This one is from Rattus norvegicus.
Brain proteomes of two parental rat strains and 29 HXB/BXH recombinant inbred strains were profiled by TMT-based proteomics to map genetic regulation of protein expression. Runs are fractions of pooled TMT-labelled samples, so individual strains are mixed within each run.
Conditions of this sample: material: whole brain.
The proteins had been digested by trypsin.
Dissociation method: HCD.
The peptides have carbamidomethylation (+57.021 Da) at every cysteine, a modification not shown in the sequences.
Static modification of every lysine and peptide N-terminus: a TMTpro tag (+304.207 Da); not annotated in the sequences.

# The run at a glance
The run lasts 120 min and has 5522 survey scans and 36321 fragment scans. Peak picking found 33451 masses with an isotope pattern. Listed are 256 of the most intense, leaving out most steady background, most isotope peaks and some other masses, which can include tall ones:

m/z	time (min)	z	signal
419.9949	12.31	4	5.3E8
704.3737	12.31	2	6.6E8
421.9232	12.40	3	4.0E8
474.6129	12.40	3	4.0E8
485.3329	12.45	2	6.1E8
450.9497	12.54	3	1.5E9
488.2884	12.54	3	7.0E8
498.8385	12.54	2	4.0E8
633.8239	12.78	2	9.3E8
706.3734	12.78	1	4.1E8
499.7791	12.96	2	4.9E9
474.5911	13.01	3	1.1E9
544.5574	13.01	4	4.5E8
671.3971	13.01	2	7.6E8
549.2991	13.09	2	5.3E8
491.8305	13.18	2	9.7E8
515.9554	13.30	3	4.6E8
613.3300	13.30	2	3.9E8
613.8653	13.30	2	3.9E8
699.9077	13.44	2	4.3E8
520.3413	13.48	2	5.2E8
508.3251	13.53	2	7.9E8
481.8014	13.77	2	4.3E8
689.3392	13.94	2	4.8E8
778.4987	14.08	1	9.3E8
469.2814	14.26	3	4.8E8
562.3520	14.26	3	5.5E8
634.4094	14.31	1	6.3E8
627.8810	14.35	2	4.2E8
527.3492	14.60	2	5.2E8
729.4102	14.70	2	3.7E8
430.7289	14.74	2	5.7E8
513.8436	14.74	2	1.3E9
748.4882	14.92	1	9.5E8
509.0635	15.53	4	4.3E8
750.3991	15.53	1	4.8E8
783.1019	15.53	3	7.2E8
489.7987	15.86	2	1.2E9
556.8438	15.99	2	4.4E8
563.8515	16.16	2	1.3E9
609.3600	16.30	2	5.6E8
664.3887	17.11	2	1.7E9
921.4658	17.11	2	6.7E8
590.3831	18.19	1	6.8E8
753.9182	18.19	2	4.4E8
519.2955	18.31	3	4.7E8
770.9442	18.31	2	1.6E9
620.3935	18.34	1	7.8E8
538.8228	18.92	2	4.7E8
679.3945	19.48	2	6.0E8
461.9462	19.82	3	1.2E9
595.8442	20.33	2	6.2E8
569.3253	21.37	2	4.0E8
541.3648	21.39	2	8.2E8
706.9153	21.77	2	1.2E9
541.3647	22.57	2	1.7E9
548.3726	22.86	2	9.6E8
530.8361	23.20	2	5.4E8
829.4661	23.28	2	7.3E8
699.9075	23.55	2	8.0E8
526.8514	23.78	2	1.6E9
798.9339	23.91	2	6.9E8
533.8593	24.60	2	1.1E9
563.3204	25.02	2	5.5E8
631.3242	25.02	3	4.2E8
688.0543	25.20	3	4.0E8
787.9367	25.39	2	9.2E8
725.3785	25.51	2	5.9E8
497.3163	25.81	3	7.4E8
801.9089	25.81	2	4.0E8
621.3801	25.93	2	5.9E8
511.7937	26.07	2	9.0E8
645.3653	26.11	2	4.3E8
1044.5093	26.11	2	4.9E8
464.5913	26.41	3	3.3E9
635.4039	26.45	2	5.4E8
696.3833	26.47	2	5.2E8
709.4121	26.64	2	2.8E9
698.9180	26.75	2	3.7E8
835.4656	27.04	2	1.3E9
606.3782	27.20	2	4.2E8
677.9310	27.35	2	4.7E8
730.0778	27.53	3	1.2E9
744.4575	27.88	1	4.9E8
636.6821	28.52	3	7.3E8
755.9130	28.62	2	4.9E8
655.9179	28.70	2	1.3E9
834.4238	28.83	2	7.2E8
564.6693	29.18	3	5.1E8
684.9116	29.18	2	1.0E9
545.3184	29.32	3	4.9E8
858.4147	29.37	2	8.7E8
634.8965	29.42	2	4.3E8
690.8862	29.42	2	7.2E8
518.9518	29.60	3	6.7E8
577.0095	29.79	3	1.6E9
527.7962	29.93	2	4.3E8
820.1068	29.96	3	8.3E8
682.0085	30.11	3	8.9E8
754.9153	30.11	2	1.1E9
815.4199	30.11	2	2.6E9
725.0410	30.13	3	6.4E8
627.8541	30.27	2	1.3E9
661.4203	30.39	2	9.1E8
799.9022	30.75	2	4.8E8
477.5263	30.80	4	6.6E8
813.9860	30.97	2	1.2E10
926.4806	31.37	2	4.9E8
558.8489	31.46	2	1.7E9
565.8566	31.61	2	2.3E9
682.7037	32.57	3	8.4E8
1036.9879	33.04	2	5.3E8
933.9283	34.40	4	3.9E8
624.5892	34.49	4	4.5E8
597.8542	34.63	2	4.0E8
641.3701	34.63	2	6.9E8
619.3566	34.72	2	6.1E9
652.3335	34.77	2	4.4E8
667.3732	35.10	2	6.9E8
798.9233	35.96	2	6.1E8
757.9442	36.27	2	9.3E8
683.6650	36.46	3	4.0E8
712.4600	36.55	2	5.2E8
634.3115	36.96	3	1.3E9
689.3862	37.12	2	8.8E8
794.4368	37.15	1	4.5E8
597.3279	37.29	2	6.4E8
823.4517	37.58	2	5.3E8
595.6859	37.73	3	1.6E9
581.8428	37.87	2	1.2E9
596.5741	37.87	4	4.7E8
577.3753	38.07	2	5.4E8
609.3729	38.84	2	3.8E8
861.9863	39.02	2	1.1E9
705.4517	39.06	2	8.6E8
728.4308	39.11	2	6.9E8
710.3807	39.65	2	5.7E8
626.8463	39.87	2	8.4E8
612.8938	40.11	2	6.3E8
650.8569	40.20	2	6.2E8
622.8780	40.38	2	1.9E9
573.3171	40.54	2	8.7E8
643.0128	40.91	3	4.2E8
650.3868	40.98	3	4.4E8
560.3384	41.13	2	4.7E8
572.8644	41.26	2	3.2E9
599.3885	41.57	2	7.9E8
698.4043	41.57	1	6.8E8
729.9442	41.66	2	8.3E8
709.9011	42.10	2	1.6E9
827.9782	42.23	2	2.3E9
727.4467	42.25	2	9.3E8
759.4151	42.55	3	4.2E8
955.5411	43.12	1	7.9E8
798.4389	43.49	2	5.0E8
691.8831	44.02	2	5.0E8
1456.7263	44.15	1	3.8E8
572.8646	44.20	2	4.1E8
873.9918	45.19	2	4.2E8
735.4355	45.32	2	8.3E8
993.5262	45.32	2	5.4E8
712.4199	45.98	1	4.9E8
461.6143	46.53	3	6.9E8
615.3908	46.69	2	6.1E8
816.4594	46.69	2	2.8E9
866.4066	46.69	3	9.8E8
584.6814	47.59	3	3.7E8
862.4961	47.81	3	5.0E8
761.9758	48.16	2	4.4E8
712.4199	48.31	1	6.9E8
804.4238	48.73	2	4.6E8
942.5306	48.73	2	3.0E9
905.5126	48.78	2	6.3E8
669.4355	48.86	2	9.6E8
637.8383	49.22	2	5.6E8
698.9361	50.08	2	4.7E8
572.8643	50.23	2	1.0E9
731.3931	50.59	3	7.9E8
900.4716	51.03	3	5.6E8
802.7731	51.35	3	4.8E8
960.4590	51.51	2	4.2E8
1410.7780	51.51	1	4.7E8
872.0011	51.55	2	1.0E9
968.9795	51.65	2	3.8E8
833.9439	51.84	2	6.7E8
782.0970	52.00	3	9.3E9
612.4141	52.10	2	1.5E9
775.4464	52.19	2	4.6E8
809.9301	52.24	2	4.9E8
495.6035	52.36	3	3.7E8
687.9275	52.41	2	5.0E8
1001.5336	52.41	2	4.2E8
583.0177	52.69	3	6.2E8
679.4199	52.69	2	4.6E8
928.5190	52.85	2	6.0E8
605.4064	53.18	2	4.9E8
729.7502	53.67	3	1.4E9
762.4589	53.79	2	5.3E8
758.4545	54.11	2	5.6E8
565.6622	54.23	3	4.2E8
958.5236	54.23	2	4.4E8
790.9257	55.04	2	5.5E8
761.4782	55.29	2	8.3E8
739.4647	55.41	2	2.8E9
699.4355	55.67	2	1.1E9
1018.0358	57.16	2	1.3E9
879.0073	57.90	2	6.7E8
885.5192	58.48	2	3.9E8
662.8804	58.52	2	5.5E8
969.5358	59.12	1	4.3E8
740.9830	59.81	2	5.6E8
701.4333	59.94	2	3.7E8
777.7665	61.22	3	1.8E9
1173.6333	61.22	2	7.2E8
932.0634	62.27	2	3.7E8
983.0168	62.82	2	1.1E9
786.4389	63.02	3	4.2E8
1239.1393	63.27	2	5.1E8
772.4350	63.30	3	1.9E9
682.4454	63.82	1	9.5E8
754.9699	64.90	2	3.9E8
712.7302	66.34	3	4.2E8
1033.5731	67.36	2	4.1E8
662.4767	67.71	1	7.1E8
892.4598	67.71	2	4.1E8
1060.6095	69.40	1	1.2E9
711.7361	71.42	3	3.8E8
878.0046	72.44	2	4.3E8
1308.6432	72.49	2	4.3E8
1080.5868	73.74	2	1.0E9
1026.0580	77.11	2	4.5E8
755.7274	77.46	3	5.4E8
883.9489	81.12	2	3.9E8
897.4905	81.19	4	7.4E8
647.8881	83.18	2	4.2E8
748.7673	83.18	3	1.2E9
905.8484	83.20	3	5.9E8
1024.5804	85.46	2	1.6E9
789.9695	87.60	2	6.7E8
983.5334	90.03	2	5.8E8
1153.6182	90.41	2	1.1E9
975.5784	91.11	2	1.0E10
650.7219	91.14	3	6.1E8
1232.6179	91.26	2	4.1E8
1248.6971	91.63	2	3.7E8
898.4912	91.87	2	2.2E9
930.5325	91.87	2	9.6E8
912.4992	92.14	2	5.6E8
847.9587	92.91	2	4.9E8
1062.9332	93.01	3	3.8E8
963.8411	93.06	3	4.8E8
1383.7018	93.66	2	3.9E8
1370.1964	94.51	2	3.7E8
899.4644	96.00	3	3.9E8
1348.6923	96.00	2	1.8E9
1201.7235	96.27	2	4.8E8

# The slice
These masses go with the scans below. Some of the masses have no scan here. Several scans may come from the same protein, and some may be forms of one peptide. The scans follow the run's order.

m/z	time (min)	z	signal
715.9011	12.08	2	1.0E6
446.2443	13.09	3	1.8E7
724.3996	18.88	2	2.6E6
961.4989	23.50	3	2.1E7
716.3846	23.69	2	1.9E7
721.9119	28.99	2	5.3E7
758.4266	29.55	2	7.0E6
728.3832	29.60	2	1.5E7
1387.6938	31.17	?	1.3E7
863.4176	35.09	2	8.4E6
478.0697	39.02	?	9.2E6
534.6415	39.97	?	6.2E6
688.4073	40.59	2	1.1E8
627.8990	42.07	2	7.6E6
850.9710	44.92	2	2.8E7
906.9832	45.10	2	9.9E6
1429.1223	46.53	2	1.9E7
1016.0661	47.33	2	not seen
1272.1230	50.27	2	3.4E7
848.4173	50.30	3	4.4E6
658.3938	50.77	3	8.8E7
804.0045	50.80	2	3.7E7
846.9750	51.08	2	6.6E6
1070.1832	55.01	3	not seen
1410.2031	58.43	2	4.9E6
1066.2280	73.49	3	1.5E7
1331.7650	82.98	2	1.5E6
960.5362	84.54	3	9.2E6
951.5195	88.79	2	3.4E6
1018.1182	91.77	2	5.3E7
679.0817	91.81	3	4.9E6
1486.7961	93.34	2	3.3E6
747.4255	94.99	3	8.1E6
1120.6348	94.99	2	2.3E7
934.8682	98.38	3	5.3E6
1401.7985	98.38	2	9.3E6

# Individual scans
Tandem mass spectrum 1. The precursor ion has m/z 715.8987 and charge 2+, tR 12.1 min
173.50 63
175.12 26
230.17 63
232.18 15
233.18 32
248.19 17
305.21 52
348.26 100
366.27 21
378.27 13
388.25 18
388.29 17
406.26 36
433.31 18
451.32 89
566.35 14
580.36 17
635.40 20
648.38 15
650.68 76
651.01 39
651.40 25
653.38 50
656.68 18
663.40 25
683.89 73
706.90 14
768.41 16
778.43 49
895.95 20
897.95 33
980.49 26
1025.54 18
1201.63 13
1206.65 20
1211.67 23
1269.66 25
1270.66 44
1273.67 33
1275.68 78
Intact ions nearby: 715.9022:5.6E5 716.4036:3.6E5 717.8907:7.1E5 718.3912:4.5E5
Shortlist:
- TTGVDSDK	strong
Peak annotations: 305.21 is tag ion; 378.27 is a1; 406.26 is b1; 433.31 is y1-H2O; 451.32 is y1; 566.35 is y2; 635.40 is a4; 653.38 is y3; 663.40 is b4; 706.90 is precursor-H2O^2; 768.41 is y4; 778.43 is b5; 980.49 is b7; 1025.54 is y7

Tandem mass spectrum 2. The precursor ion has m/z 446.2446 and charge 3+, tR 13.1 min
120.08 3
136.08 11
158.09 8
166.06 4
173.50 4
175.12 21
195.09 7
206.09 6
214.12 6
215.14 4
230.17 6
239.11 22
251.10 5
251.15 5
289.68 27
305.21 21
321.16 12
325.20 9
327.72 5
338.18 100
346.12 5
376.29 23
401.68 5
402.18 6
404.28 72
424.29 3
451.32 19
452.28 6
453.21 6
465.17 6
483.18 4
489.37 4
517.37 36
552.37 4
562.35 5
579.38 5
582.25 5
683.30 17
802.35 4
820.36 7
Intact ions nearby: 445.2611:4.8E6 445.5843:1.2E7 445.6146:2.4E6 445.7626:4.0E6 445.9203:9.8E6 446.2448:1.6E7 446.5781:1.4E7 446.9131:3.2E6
Shortlist:
- VIHTEDYR	very strong
Peak annotations: 136.08 is immonium Y; 158.09 is y1-NH3; 175.12 is y1; 239.11 is internal-HT; 251.15 is internal-IH; 305.21 is tag ion; 321.16 is y2-NH3; 327.72 is b3^2; 338.18 is y2; 346.12 is internal-TED; 376.29 is a1; 401.68 is y6-H2O^2; 404.28 is b1; 453.21 is y3; 483.18 is internal-HTED; 489.37 is a2; 517.37 is b2; 582.25 is y4; 683.30 is y5; 802.35 is y6-H2O; 820.36 is y6

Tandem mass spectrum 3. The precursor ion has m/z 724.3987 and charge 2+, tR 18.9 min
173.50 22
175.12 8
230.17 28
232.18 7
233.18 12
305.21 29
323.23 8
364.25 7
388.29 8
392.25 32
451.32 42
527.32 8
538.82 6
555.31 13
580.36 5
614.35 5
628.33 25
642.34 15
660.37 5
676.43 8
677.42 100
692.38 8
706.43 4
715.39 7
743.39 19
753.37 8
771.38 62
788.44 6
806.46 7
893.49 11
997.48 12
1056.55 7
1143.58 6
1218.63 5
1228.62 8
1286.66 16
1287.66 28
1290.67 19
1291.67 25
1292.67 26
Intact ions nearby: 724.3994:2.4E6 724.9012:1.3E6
Shortlist:
- SYSEPEK	very strong
Peak annotations: 305.21 is tag ion; 364.25 is a1; 392.25 is b1; 451.32 is y1; 527.32 is a2; 555.31 is b2; 580.36 is y2; 614.35 is a3; 642.34 is b3; 677.42 is y3; 715.39 is precursor-H2O^2; 743.39 is a4; 753.37 is b4-H2O; 771.38 is b4; 788.44 is y4-H2O; 806.46 is y4; 893.49 is y5; 997.48 is b6; 1056.55 is y6

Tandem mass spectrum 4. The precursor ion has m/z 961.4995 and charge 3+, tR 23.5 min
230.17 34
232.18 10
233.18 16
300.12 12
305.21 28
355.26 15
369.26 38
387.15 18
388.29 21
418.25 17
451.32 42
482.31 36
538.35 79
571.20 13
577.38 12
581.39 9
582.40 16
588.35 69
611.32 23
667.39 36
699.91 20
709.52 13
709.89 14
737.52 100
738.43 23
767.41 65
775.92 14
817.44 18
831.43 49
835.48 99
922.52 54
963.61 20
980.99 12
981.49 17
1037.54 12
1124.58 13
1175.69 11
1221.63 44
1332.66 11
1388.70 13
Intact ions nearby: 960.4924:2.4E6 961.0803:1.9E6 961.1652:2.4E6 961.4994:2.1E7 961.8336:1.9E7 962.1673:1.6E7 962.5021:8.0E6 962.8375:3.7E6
Shortlist:
- KPEPDGGEDQPSDSPAESK	very strong
Peak annotations: 300.12 is internal-PSD; 305.21 is tag ion; 369.26 is b1^2; 387.15 is internal-PSDS; 418.25 is y5^2; 451.32 is y1; 482.31 is b3^2; 538.35 is y2; 571.20 is internal-PDGGED; 588.35 is b5^2; 611.32 is y9^2; 667.39 is y3; 709.52 is a1; 709.89 is b8^2; 737.52 is b1; 738.43 is y4; 767.41 is b9^2; 831.43 is b10^2; 835.48 is y5; 922.52 is y6; 963.61 is b3; 980.99 is b13^2; 981.49 is b13^2 isotope; 1037.54 is y7; 1124.58 is y8; 1175.69 is b5; 1221.63 is y9; 1332.66 is y10-NH3

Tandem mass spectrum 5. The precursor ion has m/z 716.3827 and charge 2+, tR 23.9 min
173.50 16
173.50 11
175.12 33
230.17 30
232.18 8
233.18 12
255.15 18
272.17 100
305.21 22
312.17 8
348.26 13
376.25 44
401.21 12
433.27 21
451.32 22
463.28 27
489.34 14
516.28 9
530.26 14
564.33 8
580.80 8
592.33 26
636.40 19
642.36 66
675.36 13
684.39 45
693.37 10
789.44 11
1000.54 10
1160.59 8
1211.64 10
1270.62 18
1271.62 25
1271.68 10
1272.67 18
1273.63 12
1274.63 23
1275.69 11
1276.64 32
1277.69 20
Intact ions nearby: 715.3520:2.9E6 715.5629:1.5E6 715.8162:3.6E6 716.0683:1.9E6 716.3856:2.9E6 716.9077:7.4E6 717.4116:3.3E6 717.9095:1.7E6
Shortlist:
- AIFHEEEPR	very strong
Peak annotations: 175.12 is y1; 255.15 is y2-NH3; 272.17 is y2; 305.21 is tag ion; 348.26 is a1; 376.25 is b1; 401.21 is y3; 489.34 is b2; 516.28 is b6^2; 530.26 is y4; 580.80 is b7^2; 636.40 is b3; 1160.59 is b7

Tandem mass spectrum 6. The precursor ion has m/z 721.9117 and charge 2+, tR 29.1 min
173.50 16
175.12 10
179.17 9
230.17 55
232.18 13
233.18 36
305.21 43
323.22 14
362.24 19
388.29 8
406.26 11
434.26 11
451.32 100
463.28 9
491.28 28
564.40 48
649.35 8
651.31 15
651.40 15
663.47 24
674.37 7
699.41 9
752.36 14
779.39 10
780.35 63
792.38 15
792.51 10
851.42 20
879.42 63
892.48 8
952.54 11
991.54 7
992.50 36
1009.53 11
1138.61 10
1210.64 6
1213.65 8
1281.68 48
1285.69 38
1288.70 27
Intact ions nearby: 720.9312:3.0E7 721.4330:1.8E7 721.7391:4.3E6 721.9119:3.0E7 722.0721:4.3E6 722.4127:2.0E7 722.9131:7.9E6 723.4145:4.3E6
Shortlist:
- GECEVLK	very strong
Peak annotations: 305.21 is tag ion; 362.24 is b1; 451.32 is y1; 463.28 is a2; 491.28 is b2; 564.40 is y2; 651.31 is b3; 663.47 is y3; 752.36 is a4; 780.35 is b4; 792.51 is y4; 851.42 is a5; 879.42 is b5; 952.54 is y5; 992.50 is b6

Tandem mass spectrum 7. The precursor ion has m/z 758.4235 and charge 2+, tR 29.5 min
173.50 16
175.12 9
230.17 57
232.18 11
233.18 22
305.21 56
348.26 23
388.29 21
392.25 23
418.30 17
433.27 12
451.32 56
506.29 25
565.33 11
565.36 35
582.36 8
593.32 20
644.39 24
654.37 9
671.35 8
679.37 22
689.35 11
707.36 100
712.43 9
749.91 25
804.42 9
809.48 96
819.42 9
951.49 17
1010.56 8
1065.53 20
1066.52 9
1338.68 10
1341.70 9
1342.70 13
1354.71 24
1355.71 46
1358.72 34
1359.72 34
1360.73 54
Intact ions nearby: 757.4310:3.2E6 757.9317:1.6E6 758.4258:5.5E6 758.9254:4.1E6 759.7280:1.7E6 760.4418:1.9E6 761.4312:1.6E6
Shortlist:
- SNSNPFNK	very strong
Peak annotations: 305.21 is tag ion; 392.25 is b1; 451.32 is y1; 506.29 is b2; 565.33 is a3; 565.36 is y2; 593.32 is b3; 679.37 is a4; 689.35 is b4-H2O; 707.36 is b4; 712.43 is y3; 749.91 is precursor-NH3^2; 804.42 is b5; 809.48 is y4; 951.49 is b6; 1010.56 is y6; 1065.53 is b7

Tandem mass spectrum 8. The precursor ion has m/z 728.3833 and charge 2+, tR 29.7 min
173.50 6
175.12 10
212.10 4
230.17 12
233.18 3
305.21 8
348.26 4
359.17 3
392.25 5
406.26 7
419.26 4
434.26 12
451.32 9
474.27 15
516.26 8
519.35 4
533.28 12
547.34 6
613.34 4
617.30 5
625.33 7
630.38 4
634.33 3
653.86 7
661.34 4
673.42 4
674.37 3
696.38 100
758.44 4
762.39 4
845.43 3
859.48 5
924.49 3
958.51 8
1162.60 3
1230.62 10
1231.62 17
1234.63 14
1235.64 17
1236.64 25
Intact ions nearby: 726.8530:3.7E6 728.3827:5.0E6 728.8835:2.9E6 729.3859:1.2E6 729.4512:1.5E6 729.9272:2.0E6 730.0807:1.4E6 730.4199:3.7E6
Shortlist:
- ELM[Oxidation]QTPNFR	very strong
Peak annotations: 175.12 is y1; 305.21 is tag ion; 406.26 is a1; 434.26 is b1; 516.26 is y4-NH3; 519.35 is a2; 533.28 is y4; 547.34 is b2; 617.30 is y5-NH3; 630.38 is b3-CH4SO; 634.33 is y5; 696.38 is precursor-CH4SO^2; 758.44 is b4-CH4SO; 762.39 is y6; 845.43 is y7-CH4SO; 859.48 is b5-CH4SO; 958.51 is y8-CH4SO

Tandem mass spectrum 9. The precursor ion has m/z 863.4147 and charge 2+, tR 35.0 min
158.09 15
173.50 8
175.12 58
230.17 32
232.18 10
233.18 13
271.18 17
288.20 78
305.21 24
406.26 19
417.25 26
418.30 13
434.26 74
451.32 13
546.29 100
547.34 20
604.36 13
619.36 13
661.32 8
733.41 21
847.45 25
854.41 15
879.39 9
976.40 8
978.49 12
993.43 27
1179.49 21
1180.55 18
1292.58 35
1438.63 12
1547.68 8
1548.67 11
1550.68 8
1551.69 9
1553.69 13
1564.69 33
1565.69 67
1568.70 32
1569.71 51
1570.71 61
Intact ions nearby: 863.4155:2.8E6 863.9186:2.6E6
Shortlist:
- ELGENMSDEELR	very strong
Peak annotations: 158.09 is y1-NH3; 175.12 is y1; 271.18 is y2-NH3; 288.20 is y2; 305.21 is tag ion; 406.26 is a1; 417.25 is y3; 434.26 is b1; 546.29 is y4; 547.34 is b2; 604.36 is b3; 661.32 is y5; 733.41 is b4; 847.45 is b5; 854.41 is precursor-H2O^2; 879.39 is y7; 976.40 is y8-NH3; 978.49 is b6; 993.43 is y8; 1179.49 is y10; 1180.55 is b8; 1292.58 is y11; 1438.63 is b10

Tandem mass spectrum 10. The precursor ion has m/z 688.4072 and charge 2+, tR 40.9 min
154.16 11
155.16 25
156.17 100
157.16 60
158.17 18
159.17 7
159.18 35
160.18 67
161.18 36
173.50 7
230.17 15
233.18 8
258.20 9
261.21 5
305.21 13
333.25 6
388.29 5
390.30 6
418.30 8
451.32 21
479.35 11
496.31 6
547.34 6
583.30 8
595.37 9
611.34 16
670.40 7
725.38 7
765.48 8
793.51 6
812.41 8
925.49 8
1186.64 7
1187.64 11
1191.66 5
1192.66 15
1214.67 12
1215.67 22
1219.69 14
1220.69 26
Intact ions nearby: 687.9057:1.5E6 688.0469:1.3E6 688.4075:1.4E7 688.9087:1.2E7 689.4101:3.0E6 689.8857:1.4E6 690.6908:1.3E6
Shortlist:
- IESFGSK	strong
Peak annotations: 305.21 is tag ion; 390.30 is a1; 418.30 is b1; 451.32 is y1; 547.34 is b2; 595.37 is y3; 925.49 is b6

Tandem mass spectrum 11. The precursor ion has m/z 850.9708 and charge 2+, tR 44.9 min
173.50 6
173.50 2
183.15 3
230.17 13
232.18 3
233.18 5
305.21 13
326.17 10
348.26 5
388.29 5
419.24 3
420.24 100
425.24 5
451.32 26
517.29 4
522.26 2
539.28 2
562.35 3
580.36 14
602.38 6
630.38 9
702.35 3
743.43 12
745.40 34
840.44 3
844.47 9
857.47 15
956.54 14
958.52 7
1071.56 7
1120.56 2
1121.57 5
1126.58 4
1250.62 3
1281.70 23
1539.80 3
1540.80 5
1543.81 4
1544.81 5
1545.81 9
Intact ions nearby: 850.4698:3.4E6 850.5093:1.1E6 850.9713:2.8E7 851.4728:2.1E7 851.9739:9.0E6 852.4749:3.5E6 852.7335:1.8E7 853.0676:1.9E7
Shortlist:
- DPIDVNYEK	very strong
Peak annotations: 305.21 is tag ion; 326.17 is internal-PID; 420.24 is b1; 425.24 is internal-PIDV; 451.32 is y1; 517.29 is b2; 539.28 is internal-PIDVN; 562.35 is y2-H2O; 580.36 is y2; 602.38 is a3; 630.38 is b3; 702.35 is internal-PIDVNY; 743.43 is y3; 745.40 is b4; 840.44 is y4-NH3; 844.47 is b5; 857.47 is y4; 956.54 is y5; 958.52 is b6; 1071.56 is y6; 1121.57 is b7; 1250.62 is b8; 1281.70 is y8

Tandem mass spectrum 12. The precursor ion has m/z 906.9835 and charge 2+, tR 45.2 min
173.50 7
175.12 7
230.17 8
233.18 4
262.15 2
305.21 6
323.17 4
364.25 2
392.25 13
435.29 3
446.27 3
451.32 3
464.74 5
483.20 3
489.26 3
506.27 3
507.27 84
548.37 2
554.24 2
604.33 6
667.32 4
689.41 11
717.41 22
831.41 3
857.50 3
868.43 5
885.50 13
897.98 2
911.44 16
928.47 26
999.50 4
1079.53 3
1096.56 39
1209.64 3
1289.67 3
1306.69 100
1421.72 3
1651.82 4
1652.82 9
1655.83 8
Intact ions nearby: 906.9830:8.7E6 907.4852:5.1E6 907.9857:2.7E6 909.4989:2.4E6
Shortlist:
- SDPLPAPPQCALSR	very strong
Peak annotations: 175.12 is y1; 262.15 is y2; 305.21 is tag ion; 323.17 is internal-PPQ; 364.25 is a1; 392.25 is b1; 446.27 is y4; 464.74 is y8^2; 483.20 is internal-PPQC; 489.26 is b2-H2O; 507.27 is b2; 554.24 is internal-PPQCA; 604.33 is b3; 667.32 is internal-PPQCAL; 689.41 is a4; 717.41 is b4; 831.41 is y7; 857.50 is a6; 885.50 is b6; 897.98 is precursor-H2O^2; 911.44 is y8-NH3; 928.47 is y8; 999.50 is y9; 1079.53 is y10-NH3; 1096.56 is y10; 1209.64 is y11; 1289.67 is y12-NH3; 1306.69 is y12; 1421.72 is y13

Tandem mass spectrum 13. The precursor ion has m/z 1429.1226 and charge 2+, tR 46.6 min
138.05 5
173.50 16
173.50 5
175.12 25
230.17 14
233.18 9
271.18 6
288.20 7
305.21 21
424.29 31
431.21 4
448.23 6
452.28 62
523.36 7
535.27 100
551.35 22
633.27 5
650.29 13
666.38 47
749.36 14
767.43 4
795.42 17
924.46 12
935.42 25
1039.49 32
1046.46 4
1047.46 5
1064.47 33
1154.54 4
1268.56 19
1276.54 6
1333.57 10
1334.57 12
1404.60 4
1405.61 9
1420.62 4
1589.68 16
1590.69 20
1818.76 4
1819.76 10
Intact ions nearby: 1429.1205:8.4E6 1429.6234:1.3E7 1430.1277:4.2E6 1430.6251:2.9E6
Shortlist:
- FVDEEDGGDGQAGPDEGEVDSCLR	very strong
Peak annotations: 175.12 is y1; 271.18 is y2-NH3; 288.20 is y2; 305.21 is tag ion; 424.29 is a1; 431.21 is y3-NH3; 448.23 is y3; 452.28 is b1; 523.36 is a2; 535.27 is y4; 551.35 is b2; 633.27 is y5-NH3; 650.29 is y5; 666.38 is b3; 749.36 is y6; 767.43 is a4; 795.42 is b4; 924.46 is b5; 935.42 is y8; 1039.49 is b6; 1046.46 is y9-H2O; 1047.46 is y9-H2O isotope; 1064.47 is y9; 1268.56 is b9; 1276.54 is y11; 1333.57 is y12; 1334.57 is y12 isotope; 1404.60 is y13; 1589.68 is y15; 1590.69 is y15 isotope; 1818.76 is y18

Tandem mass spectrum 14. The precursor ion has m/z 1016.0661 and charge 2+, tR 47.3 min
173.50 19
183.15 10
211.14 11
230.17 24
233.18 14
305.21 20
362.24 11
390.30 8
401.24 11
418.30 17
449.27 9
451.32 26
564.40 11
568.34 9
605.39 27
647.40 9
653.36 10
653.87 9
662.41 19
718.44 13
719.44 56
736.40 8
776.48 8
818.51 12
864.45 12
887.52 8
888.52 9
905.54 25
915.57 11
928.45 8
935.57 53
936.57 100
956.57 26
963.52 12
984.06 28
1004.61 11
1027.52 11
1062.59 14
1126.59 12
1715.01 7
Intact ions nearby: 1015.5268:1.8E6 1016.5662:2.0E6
Shortlist:
- GSFGM[Oxidation]QVVSVGGPGK	very strong
Peak annotations: 305.21 is tag ion; 362.24 is b1; 449.27 is b2; 451.32 is y1; 568.34 is a3; 605.39 is y3; 653.36 is b4; 662.41 is y4; 719.44 is y5; 736.40 is b5-CH4SO; 818.51 is y6; 864.45 is b6-CH4SO; 888.52 is y7-NH3; 905.54 is y7; 928.45 is b6; 963.52 is b7-CH4SO; 984.06 is precursor-CH4SO^2; 1004.61 is y8; 1027.52 is b7; 1062.59 is b8-CH4SO; 1126.59 is b8

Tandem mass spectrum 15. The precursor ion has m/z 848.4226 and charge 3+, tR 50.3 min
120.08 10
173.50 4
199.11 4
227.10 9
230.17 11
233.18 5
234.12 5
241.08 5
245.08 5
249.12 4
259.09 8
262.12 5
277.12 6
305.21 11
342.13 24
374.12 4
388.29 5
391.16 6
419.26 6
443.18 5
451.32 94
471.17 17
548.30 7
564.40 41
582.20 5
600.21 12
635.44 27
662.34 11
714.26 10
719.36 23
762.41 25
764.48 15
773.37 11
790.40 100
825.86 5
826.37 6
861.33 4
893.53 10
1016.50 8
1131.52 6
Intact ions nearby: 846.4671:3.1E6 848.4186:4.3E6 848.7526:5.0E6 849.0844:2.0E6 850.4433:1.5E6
Shortlist:
- NENGAPEDEENFEEAIK	strong
Peak annotations: 120.08 is immonium F; 199.11 is internal-PE-CO; 227.10 is internal-PE; 234.12 is internal-NF-CO; 241.08 is internal-EE-H2O; 245.08 is internal-ED; 249.12 is internal-FE-CO; 259.09 is internal-EE; 262.12 is internal-NF; 277.12 is internal-FE; 305.21 is tag ion; 342.13 is internal-PED; 374.12 is internal-EDE; 391.16 is internal-ENF; 419.26 is b1; 451.32 is y1; 471.17 is internal-PEDE; 548.30 is b2; 564.40 is y2; 600.21 is internal-PEDEE; 635.44 is y3; 662.34 is b3; 714.26 is internal-PEDEEN; 719.36 is b4; 762.41 is a5; 764.48 is y4; 773.37 is b5-NH3; 790.40 is b5; 893.53 is y5; 1016.50 is b7; 1131.52 is b8

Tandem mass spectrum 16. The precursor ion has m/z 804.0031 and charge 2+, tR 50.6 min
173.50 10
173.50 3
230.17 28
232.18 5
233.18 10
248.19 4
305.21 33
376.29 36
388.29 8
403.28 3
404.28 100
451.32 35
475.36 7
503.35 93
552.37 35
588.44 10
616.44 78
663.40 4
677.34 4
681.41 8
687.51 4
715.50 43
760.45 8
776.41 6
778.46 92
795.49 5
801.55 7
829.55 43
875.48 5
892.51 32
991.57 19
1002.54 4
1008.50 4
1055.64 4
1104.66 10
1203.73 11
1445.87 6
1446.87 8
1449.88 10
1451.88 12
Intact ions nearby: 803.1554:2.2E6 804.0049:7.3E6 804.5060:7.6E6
Shortlist:
- VVIVNPETK	very strong
Peak annotations: 305.21 is tag ion; 376.29 is a1; 404.28 is b1; 451.32 is y1; 475.36 is a2; 503.35 is b2; 552.37 is y2; 588.44 is a3; 616.44 is b3; 663.40 is y3-H2O; 681.41 is y3; 687.51 is a4; 715.50 is b4; 760.45 is y4-H2O; 778.46 is y4; 795.49 is precursor-NH3^2; 801.55 is a5; 829.55 is b5; 875.48 is y5-NH3; 892.51 is y5; 991.57 is y6; 1055.64 is b7; 1104.66 is y7; 1203.73 is y8

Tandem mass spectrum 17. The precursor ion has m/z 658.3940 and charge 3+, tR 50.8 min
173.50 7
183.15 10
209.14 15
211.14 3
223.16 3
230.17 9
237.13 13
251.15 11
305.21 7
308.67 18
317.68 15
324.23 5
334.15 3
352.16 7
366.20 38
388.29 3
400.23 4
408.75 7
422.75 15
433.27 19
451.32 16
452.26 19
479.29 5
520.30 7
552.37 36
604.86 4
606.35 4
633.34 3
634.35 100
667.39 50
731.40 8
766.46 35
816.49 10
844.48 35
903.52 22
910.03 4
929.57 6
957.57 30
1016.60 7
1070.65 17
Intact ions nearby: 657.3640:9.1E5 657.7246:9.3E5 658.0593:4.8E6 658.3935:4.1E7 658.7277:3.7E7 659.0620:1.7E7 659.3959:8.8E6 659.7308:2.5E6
Shortlist:
- QSNPLLIHVDTK	very strong
Peak annotations: 183.15 is internal-PL-CO; 209.14 is internal-HV-CO; 211.14 is internal-PL; 223.16 is internal-IH-CO; 237.13 is internal-HV; 251.15 is internal-IH; 305.21 is tag ion; 324.23 is internal-PLL; 352.16 is internal-HVD; 433.27 is b1; 451.32 is y1; 452.26 is y5^2; 520.30 is b2; 552.37 is y2; 606.35 is a3; 634.35 is b3; 667.39 is y3; 731.40 is b4; 766.46 is y4; 816.49 is a5; 844.48 is b5; 903.52 is y5; 929.57 is a6; 957.57 is b6; 1016.60 is y6; 1070.65 is b7

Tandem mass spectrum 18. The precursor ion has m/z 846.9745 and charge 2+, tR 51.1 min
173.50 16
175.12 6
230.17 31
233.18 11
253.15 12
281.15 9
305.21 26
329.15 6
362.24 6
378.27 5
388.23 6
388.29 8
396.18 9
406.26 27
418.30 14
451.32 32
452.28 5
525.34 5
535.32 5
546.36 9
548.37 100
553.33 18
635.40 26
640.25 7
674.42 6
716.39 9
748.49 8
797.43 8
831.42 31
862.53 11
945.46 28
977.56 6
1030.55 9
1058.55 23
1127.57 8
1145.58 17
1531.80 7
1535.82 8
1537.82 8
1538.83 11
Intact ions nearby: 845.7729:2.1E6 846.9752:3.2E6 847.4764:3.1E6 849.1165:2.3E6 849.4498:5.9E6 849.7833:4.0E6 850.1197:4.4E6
Shortlist:
- TFYDNLSPK	very strong
Peak annotations: 305.21 is tag ion; 378.27 is a1; 406.26 is b1; 451.32 is y1; 525.34 is a2; 535.32 is b2-H2O; 548.37 is y2; 553.33 is b2; 635.40 is y3; 716.39 is b3; 748.49 is y4; 831.42 is b4; 862.53 is y5; 945.46 is b5; 977.56 is y6; 1030.55 is a6; 1058.55 is b6; 1127.57 is b7-H2O; 1145.58 is b7

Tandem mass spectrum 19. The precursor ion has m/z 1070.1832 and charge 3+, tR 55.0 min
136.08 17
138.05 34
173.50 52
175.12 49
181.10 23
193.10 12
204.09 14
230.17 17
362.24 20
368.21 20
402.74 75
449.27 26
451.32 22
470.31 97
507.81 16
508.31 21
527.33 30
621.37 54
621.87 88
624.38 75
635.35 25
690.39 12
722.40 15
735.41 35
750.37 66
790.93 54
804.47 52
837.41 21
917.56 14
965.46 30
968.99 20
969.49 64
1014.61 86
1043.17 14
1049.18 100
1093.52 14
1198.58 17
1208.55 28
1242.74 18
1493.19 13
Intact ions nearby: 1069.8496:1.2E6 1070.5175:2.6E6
Shortlist:
- GSWDSQQDGSGYESDGAVPLPM[Oxidation]PGPVVR	strong
Peak annotations: 136.08 is immonium Y; 175.12 is y1; 362.24 is b1; 449.27 is b2; 470.31 is y4; 527.33 is y5; 624.38 is y6; 635.35 is b3; 750.37 is b4; 804.47 is y8-CH4SO; 837.41 is b5; 917.56 is y9-CH4SO; 965.46 is b6; 1014.61 is y10-CH4SO; 1093.52 is b7; 1208.55 is b8

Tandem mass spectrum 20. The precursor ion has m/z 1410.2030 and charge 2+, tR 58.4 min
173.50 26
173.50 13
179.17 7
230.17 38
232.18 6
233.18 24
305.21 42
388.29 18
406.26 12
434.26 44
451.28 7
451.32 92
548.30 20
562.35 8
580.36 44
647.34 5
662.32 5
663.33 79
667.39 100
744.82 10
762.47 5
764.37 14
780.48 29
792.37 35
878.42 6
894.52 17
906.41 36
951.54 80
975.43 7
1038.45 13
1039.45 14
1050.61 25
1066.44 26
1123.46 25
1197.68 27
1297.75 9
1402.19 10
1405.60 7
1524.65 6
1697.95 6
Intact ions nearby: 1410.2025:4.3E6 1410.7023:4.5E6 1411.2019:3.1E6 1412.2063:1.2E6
Shortlist:
- ENDENCGPTTTVFVGNISEK	very strong
Peak annotations: 305.21 is tag ion; 406.26 is a1; 434.26 is b1; 451.32 is y1; 548.30 is b2; 562.35 is y2-H2O; 580.36 is y2; 647.34 is internal-PTTTVF; 663.33 is b3; 667.39 is y3; 762.47 is y4-H2O; 764.37 is a4; 780.48 is y4; 792.37 is b4; 878.42 is a5; 894.52 is y5; 906.41 is b5; 951.54 is y6; 1038.45 is a6; 1039.45 is a6 isotope; 1050.61 is y7; 1066.44 is b6; 1123.46 is b7; 1197.68 is y8

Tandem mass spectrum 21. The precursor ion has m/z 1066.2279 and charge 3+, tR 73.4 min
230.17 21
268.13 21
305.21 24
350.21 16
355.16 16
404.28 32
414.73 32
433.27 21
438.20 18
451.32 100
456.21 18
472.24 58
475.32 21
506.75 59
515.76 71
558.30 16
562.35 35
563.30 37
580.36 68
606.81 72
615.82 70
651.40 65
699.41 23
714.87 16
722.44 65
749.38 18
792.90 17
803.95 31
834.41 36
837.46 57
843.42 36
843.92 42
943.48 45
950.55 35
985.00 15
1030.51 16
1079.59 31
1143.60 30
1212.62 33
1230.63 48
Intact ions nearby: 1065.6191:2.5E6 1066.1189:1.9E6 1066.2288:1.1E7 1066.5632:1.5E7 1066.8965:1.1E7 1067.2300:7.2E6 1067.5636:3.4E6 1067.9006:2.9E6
Shortlist:
- VASHEDSLSPTSSTLSTLELDAAEK	very strong
Peak annotations: 305.21 is tag ion; 350.21 is b4^2; 404.28 is b1; 414.73 is b5^2; 451.32 is y1; 472.24 is b6^2; 475.32 is b2; 506.75 is b7-H2O^2; 515.76 is b7^2; 562.35 is b3; 563.30 is b8-H2O^2; 580.36 is y2; 606.81 is b9-H2O^2; 615.82 is b9^2; 651.40 is y3; 699.41 is b4; 714.87 is b11^2; 722.44 is y4; 749.38 is b12-H2O^2; 792.90 is b13-H2O^2; 837.46 is y5; 843.42 is b14-H2O^2; 843.92 is b14-H2O^2 isotope; 943.48 is b6; 950.55 is y6; 1030.51 is b7; 1079.59 is y7; 1143.60 is b8; 1212.62 is b9-H2O; 1230.63 is b9

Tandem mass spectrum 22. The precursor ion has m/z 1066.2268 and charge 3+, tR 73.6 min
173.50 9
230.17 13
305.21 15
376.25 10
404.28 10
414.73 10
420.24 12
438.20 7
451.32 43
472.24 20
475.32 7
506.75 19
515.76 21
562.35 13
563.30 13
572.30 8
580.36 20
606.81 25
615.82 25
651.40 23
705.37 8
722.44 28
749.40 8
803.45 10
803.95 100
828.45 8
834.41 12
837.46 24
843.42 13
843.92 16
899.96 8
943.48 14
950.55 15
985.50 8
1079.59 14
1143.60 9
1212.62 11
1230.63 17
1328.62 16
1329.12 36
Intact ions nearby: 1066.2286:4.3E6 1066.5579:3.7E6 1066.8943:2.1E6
The same precursor as scan 21 and at about the same time. The peaks in common include scan 21's b9^2, y1, y2, y3, y4, y5, y6 and y7.
Shortlist:
- VASHEDSLSPTSSTLSTLELDAAEK	very strong
Peak annotations: 305.21 is tag ion; 404.28 is b1; 414.73 is b5^2; 451.32 is y1; 472.24 is b6^2; 475.32 is b2; 506.75 is b7-H2O^2; 515.76 is b7^2; 562.35 is b3; 563.30 is b8-H2O^2; 572.30 is b8^2; 580.36 is y2; 606.81 is b9-H2O^2; 615.82 is b9^2; 651.40 is y3; 722.44 is y4; 828.45 is b5; 837.46 is y5; 843.42 is b14-H2O^2; 843.92 is b14-H2O^2 isotope; 899.96 is b15-H2O^2; 943.48 is b6; 950.55 is y6; 1079.59 is y7; 1143.60 is b8; 1212.62 is b9-H2O; 1230.63 is b9

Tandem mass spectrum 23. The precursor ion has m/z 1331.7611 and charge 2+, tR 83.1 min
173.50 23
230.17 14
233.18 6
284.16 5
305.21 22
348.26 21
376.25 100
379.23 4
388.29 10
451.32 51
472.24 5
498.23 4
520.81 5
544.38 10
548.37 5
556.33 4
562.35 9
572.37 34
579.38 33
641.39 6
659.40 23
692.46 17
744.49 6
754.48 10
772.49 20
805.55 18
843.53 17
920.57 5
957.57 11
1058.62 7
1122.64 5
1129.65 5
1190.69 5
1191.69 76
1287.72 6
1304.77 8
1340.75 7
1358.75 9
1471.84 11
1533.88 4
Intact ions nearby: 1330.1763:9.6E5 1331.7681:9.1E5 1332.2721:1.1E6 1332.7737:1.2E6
Shortlist:
- APVSLANTAGTAIPSSDLLQK	very strong
Peak annotations: 284.16 is internal-PVS; 305.21 is tag ion; 348.26 is a1; 376.25 is b1; 451.32 is y1; 544.38 is a3; 562.35 is y2-NH3; 572.37 is b3; 579.38 is y2; 641.39 is b4-H2O; 659.40 is b4; 692.46 is y3; 744.49 is a5; 754.48 is b5-H2O; 772.49 is b5; 805.55 is y4; 843.53 is b6; 920.57 is y5; 957.57 is b7; 1058.62 is b8; 1129.65 is b9; 1191.69 is y8; 1287.72 is b11; 1304.77 is y9; 1340.75 is b12-H2O; 1358.75 is b12; 1471.84 is b13; 1533.88 is y12

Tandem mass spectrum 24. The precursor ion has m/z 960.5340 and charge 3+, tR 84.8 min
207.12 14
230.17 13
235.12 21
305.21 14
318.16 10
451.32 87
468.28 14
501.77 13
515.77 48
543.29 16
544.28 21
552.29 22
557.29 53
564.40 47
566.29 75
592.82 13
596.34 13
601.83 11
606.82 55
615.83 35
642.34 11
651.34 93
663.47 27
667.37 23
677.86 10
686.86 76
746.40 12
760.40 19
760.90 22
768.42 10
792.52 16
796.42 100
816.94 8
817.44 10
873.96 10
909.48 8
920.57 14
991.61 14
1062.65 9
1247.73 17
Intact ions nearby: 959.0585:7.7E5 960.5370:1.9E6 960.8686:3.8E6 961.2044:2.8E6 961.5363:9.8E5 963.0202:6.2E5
Shortlist:
- YGAAEPHTVAAFLGGAAAQEVIK	very strong
Peak annotations: 207.12 is internal-PH-CO; 235.12 is internal-PH; 305.21 is tag ion; 451.32 is y1; 468.28 is b1; 515.77 is b7^2; 557.29 is b8-H2O^2; 564.40 is y2; 566.29 is b8^2; 596.34 is b3; 606.82 is b9-H2O^2; 615.83 is b9^2; 642.34 is b10-H2O^2; 651.34 is b10^2; 663.47 is y3; 667.37 is b4; 677.86 is b11-H2O^2; 686.86 is b11^2; 760.40 is b12^2; 760.90 is b12^2 isotope; 768.42 is a5; 792.52 is y4; 796.42 is b5; 816.94 is b13^2; 817.44 is b13^2 isotope; 873.96 is b15^2; 909.48 is b16^2; 920.57 is y5; 991.61 is y6; 1062.65 is y7; 1247.73 is y10

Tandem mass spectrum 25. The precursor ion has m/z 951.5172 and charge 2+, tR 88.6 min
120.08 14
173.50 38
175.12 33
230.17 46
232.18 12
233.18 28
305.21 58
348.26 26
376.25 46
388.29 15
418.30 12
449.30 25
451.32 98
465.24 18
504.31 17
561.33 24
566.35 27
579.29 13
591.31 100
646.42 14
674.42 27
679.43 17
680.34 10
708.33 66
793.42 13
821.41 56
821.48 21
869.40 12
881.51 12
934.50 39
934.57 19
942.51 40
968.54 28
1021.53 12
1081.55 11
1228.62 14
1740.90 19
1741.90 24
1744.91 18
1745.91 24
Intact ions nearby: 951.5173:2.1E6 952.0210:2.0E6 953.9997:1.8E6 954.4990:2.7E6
Shortlist:
- AQGIFLVYDISSER	very strong
Peak annotations: 120.08 is immonium F; 175.12 is y1; 305.21 is tag ion; 348.26 is a1; 376.25 is b1; 504.31 is b2; 561.33 is b3; 591.31 is y5; 646.42 is a4; 674.42 is b4; 821.48 is b5; 869.40 is y7; 934.57 is b6; 942.51 is precursor-H2O^2; 1081.55 is y9; 1228.62 is y10

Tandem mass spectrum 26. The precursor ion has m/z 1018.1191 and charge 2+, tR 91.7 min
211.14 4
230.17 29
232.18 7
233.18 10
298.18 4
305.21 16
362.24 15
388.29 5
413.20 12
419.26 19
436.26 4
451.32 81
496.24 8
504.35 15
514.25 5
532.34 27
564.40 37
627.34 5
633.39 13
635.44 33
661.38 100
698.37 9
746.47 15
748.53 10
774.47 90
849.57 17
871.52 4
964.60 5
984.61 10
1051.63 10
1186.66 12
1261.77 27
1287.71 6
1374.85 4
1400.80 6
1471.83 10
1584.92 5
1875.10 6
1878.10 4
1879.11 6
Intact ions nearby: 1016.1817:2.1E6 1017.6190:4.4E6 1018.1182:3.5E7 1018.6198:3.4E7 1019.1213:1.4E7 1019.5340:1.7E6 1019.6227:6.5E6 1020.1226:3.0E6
Shortlist:
- GGLELPLSDTLAIK	very strong
Peak annotations: 211.14 is internal-LP; 298.18 is internal-PLS; 305.21 is tag ion; 362.24 is b1; 413.20 is internal-PLSD; 419.26 is b2; 451.32 is y1; 504.35 is a3; 514.25 is internal-PLSDT; 532.34 is b3; 564.40 is y2; 627.34 is internal-PLSDTL; 633.39 is a4; 635.44 is y3; 661.38 is b4; 746.47 is a5; 748.53 is y4; 774.47 is b5; 849.57 is y5; 871.52 is b6; 964.60 is y6; 984.61 is b7; 1051.63 is y7; 1186.66 is b9; 1261.77 is y9; 1287.71 is b10; 1374.85 is y10; 1400.80 is b11; 1471.83 is b12; 1584.92 is b13

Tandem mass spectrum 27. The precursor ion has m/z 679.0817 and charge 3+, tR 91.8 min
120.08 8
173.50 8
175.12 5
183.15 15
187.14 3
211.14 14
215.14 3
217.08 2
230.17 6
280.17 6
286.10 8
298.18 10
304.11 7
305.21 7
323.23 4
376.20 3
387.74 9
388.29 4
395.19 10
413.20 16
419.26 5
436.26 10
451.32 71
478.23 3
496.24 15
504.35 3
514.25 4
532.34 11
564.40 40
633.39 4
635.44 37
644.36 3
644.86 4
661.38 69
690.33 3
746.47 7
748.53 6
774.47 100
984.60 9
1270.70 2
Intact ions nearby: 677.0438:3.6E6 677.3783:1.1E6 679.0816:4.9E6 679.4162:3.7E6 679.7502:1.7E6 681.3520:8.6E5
The same neutral mass as scan 26, at another charge and at about the same time. The peaks in common include that scan's b3, b4, b5, b7, y1, y2, y3 and y4.
Shortlist:
- GGLELPLSDTLAIK	very strong
Peak annotations: 183.15 is internal-LP-CO; 187.14 is internal-TL-CO; 211.14 is internal-LP; 215.14 is internal-TL; 217.08 is internal-DT; 280.17 is internal-PLS-H2O; 286.10 is internal-SDT-H2O; 298.18 is internal-PLS; 304.11 is internal-SDT; 305.21 is tag ion; 413.20 is internal-PLSD; 419.26 is b2; 451.32 is y1; 504.35 is a3; 514.25 is internal-PLSDT; 532.34 is b3; 564.40 is y2; 633.39 is a4; 635.44 is y3; 661.38 is b4; 746.47 is a5; 748.53 is y4; 774.47 is b5; 984.60 is b7

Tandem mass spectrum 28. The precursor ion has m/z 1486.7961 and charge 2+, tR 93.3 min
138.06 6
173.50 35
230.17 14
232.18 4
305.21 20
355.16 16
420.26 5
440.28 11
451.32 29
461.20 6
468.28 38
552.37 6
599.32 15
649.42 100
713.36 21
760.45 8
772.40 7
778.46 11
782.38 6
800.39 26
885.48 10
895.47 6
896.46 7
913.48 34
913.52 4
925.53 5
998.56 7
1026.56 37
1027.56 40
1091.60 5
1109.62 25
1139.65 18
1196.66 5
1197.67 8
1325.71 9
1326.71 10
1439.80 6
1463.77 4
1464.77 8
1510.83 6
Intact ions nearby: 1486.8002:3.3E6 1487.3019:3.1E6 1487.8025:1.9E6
Shortlist:
- YMNSLLIGELAPEQPSFEPTK	very strong
Peak annotations: 305.21 is tag ion; 355.16 is internal-PEQ; 440.28 is a1; 451.32 is y1; 461.20 is internal-PSFE; 468.28 is b1; 552.37 is y2; 599.32 is b2; 649.42 is y3; 713.36 is b3; 760.45 is y4-H2O; 772.40 is a4; 778.46 is y4; 782.38 is b4-H2O; 800.39 is b4; 885.48 is a5; 895.47 is b5-H2O; 896.46 is b5-H2O isotope; 913.48 is b5; 925.53 is y5; 998.56 is a6; 1026.56 is b6; 1027.56 is b6 isotope; 1091.60 is y7-H2O; 1109.62 is y7; 1139.65 is b7; 1196.66 is b8; 1325.71 is b9; 1326.71 is b9 isotope; 1463.77 is y10

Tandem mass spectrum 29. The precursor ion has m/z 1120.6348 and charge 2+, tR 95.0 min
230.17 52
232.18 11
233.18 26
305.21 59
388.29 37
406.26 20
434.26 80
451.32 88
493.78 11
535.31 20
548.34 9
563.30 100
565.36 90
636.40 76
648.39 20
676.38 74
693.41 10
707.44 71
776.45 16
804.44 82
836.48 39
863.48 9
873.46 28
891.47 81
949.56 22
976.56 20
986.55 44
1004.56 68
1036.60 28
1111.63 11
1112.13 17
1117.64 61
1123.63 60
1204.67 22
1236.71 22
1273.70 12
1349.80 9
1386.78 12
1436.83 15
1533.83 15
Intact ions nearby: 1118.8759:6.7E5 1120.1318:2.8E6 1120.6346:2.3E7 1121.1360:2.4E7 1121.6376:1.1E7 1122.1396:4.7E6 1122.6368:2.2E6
Shortlist:
- EELQSLISSLEAANK	very strong
Peak annotations: 305.21 is tag ion; 406.26 is a1; 434.26 is b1; 451.32 is y1; 535.31 is a2; 548.34 is y2-NH3; 563.30 is b2; 565.36 is y2; 636.40 is y3; 648.39 is a3; 676.38 is b3; 707.44 is y4; 776.45 is a4; 804.44 is b4; 836.48 is y5; 863.48 is a5; 873.46 is b5-H2O; 891.47 is b5; 949.56 is y6; 976.56 is a6; 986.55 is b6-H2O; 1004.56 is b6; 1036.60 is y7; 1111.63 is precursor-H2O^2; 1112.13 is precursor-NH3^2; 1117.64 is b7; 1123.63 is y8; 1204.67 is b8; 1236.71 is y9; 1273.70 is b9-H2O; 1349.80 is y10; 1386.78 is b10-H2O; 1436.83 is y11; 1533.83 is b11

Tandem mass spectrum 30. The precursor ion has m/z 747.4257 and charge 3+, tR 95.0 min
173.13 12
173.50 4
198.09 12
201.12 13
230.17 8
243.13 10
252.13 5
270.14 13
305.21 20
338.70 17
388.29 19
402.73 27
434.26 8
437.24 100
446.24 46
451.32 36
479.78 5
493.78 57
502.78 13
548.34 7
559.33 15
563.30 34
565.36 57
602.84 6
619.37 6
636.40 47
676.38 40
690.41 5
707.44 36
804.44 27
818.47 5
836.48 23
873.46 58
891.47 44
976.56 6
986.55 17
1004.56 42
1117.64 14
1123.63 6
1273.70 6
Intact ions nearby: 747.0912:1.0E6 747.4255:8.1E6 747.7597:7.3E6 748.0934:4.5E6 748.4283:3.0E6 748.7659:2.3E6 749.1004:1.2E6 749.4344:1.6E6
The same neutral mass as scan 29, at another charge and at about the same time. The peaks in common include that scan's b6, b7, y1, y2, y3, y4, y5 and y8.
Shortlist:
- EELQSLISSLEAANK	very strong
Peak annotations: 173.13 is internal-SL-CO; 201.12 is internal-SL; 243.13 is internal-EL; 305.21 is tag ion; 434.26 is b1; 451.32 is y1; 548.34 is y2-NH3; 563.30 is b2; 565.36 is y2; 619.37 is y3-NH3; 636.40 is y3; 676.38 is b3; 690.41 is y4-NH3; 707.44 is y4; 804.44 is b4; 818.47 is y5-H2O; 836.48 is y5; 873.46 is b5-H2O; 891.47 is b5; 976.56 is a6; 986.55 is b6-H2O; 1004.56 is b6; 1117.64 is b7; 1123.63 is y8; 1273.70 is b9-H2O

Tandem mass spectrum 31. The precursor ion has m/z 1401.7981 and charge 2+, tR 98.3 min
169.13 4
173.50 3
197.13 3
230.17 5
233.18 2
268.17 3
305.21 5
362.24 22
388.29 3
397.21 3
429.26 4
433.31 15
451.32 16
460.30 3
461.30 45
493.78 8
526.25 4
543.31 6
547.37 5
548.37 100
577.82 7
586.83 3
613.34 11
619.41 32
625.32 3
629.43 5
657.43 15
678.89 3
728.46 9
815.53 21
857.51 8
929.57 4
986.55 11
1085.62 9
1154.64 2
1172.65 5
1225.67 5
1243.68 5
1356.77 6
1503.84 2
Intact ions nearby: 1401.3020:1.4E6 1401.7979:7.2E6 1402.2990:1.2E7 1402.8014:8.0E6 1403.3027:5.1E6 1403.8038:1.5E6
Shortlist:
- GVPVAEEVSALFAGELNPVAPK	very strong
Peak annotations: 169.13 is internal-VP-CO; 197.13 is internal-VP; 268.17 is internal-PVA; 305.21 is tag ion; 362.24 is b1; 397.21 is internal-PVAE; 433.31 is a2; 451.32 is y1; 461.30 is b2; 526.25 is internal-PVAEE; 548.37 is y2; 619.41 is y3; 625.32 is internal-PVAEEV; 629.43 is a4; 657.43 is b4; 728.46 is b5; 815.53 is y5; 857.51 is b6; 929.57 is y6; 986.55 is b7; 1085.62 is b8; 1154.64 is b9-H2O; 1172.65 is b9; 1225.67 is b10-H2O; 1243.68 is b10; 1356.77 is b11; 1503.84 is b12

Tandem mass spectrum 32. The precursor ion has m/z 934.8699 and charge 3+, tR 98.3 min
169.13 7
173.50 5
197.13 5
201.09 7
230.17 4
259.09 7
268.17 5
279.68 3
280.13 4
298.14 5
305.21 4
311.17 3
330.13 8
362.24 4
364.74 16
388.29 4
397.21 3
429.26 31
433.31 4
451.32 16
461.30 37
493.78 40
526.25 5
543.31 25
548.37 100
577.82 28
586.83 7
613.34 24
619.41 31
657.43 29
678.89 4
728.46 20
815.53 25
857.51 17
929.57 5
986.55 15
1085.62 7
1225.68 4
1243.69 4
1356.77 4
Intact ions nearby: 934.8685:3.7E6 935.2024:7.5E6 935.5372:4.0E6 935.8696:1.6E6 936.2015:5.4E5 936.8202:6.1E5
The same neutral mass as scan 31, at another charge and at about the same time. Recurring here: scan 31's b8, b10, b11, y1, y2, y3, y5 and y6.
Shortlist:
- GVPVAEEVSALFAGELNPVAPK	very strong
Peak annotations: 169.13 is internal-VP-CO; 197.13 is internal-VP; 201.09 is internal-AE; 259.09 is internal-EE; 268.17 is internal-PVA; 305.21 is tag ion; 311.17 is internal-NPV; 330.13 is internal-AEE; 362.24 is b1; 397.21 is internal-PVAE; 433.31 is a2; 451.32 is y1; 461.30 is b2; 526.25 is internal-PVAEE; 548.37 is y2; 619.41 is y3; 657.43 is b4; 728.46 is b5; 815.53 is y5; 857.51 is b6; 929.57 is y6; 986.55 is b7; 1085.62 is b8; 1225.68 is b10-H2O; 1243.69 is b10; 1356.77 is b11

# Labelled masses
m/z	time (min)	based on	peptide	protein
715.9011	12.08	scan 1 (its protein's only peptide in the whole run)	TTGVDSDK	Ttgn1 (rests on one peptide)
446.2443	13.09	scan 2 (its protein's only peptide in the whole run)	VIHTEDYR	Ptpn5 (rests on one peptide)
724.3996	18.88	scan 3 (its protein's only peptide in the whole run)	SYSEPEK	Shroom2 (rests on one peptide)
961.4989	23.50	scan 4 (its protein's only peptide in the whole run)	KPEPDGGEDQPSDSPAESK	Otud7b (rests on one peptide)
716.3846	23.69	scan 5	AIFHEEEPR	Ap3d1
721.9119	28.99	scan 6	GECEVLK	Ap3d1
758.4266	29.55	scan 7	SNSNPFNK	Chd2
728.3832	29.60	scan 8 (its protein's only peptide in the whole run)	ELM[Oxidation]QTPNFR	Gpd1 (rests on one peptide)
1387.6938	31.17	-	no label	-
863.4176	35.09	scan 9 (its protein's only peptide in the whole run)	ELGENMSDEELR	Cetn3 (rests on one peptide)
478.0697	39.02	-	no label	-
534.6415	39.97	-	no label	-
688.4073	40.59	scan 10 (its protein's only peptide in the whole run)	IESFGSK	Ppif (rests on one peptide)
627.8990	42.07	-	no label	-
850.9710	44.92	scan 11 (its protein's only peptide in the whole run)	DPIDVNYEK	Parp1 (rests on one peptide)
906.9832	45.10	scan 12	SDPLPAPPQCALSR	Fam120c
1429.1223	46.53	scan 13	FVDEEDGGDGQAGPDEGEVDSCLR	Arpc5
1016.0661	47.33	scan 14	GSFGM[Oxidation]QVVSVGGPGK	Fam120c
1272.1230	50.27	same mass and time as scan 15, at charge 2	NENGAPEDEENFEEAIK	Nae1
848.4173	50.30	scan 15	NENGAPEDEENFEEAIK	Nae1
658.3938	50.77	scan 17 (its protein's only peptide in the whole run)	QSNPLLIHVDTK	Prep (rests on one peptide)
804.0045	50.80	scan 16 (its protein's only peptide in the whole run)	VVIVNPETK	Dip2b (rests on one peptide)
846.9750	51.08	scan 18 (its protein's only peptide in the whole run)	TFYDNLSPK	Nt5c1a (rests on one peptide)
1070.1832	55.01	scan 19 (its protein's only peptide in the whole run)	GSWDSQQDGSGYESDGAVPLPM[Oxidation]PGPVVR	Arhgap39 (rests on one peptide)
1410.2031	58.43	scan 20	ENDENCGPTTTVFVGNISEK	Rbm25
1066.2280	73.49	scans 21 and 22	VASHEDSLSPTSSTLSTLELDAAEK	Mrtfb
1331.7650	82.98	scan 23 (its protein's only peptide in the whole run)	APVSLANTAGTAIPSSDLLQK	Dcp1a (rests on one peptide)
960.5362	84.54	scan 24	YGAAEPHTVAAFLGGAAAQEVIK	Nae1
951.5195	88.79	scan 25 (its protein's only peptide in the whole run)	AQGIFLVYDISSER	Rab15 (rests on one peptide)
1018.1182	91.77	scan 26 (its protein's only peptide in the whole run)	GGLELPLSDTLAIK	Abcd2 (rests on one peptide)
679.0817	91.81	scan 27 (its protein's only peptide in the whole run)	GGLELPLSDTLAIK	Abcd2 (rests on one peptide)
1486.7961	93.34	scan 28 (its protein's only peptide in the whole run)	YMNSLLIGELAPEQPSFEPTK	Fads1 (rests on one peptide)
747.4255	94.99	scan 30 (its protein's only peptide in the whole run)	EELQSLISSLEAANK	Commd8 (rests on one peptide)
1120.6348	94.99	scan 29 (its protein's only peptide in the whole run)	EELQSLISSLEAANK	Commd8 (rests on one peptide)
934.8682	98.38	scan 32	GVPVAEEVSALFAGELNPVAPK	Ap3d1
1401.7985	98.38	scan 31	GVPVAEEVSALFAGELNPVAPK	Ap3d1

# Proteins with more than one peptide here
- Scans 5, 6, 31 and 32: 3 peptides of AP-3 complex subunit delta-1 (Ap3d1, F7F0K5). These scans cover residues 589-610, 643-651 and 896-902 of its 1204 residues.
- Scans 12 and 14: 2 peptides of Family with sequence similarity 120 member C (Fam120c, A0A8I6A052). These scans cover residues 1111-1125 and 1179-1192 of its 1229 residues.
- Scans 15 and 24: 2 peptides of NEDD8-activating enzyme E1 regulatory subunit (Nae1, Q9Z1A5). These scans cover residues 254-270 and 485-507 of its 534 residues.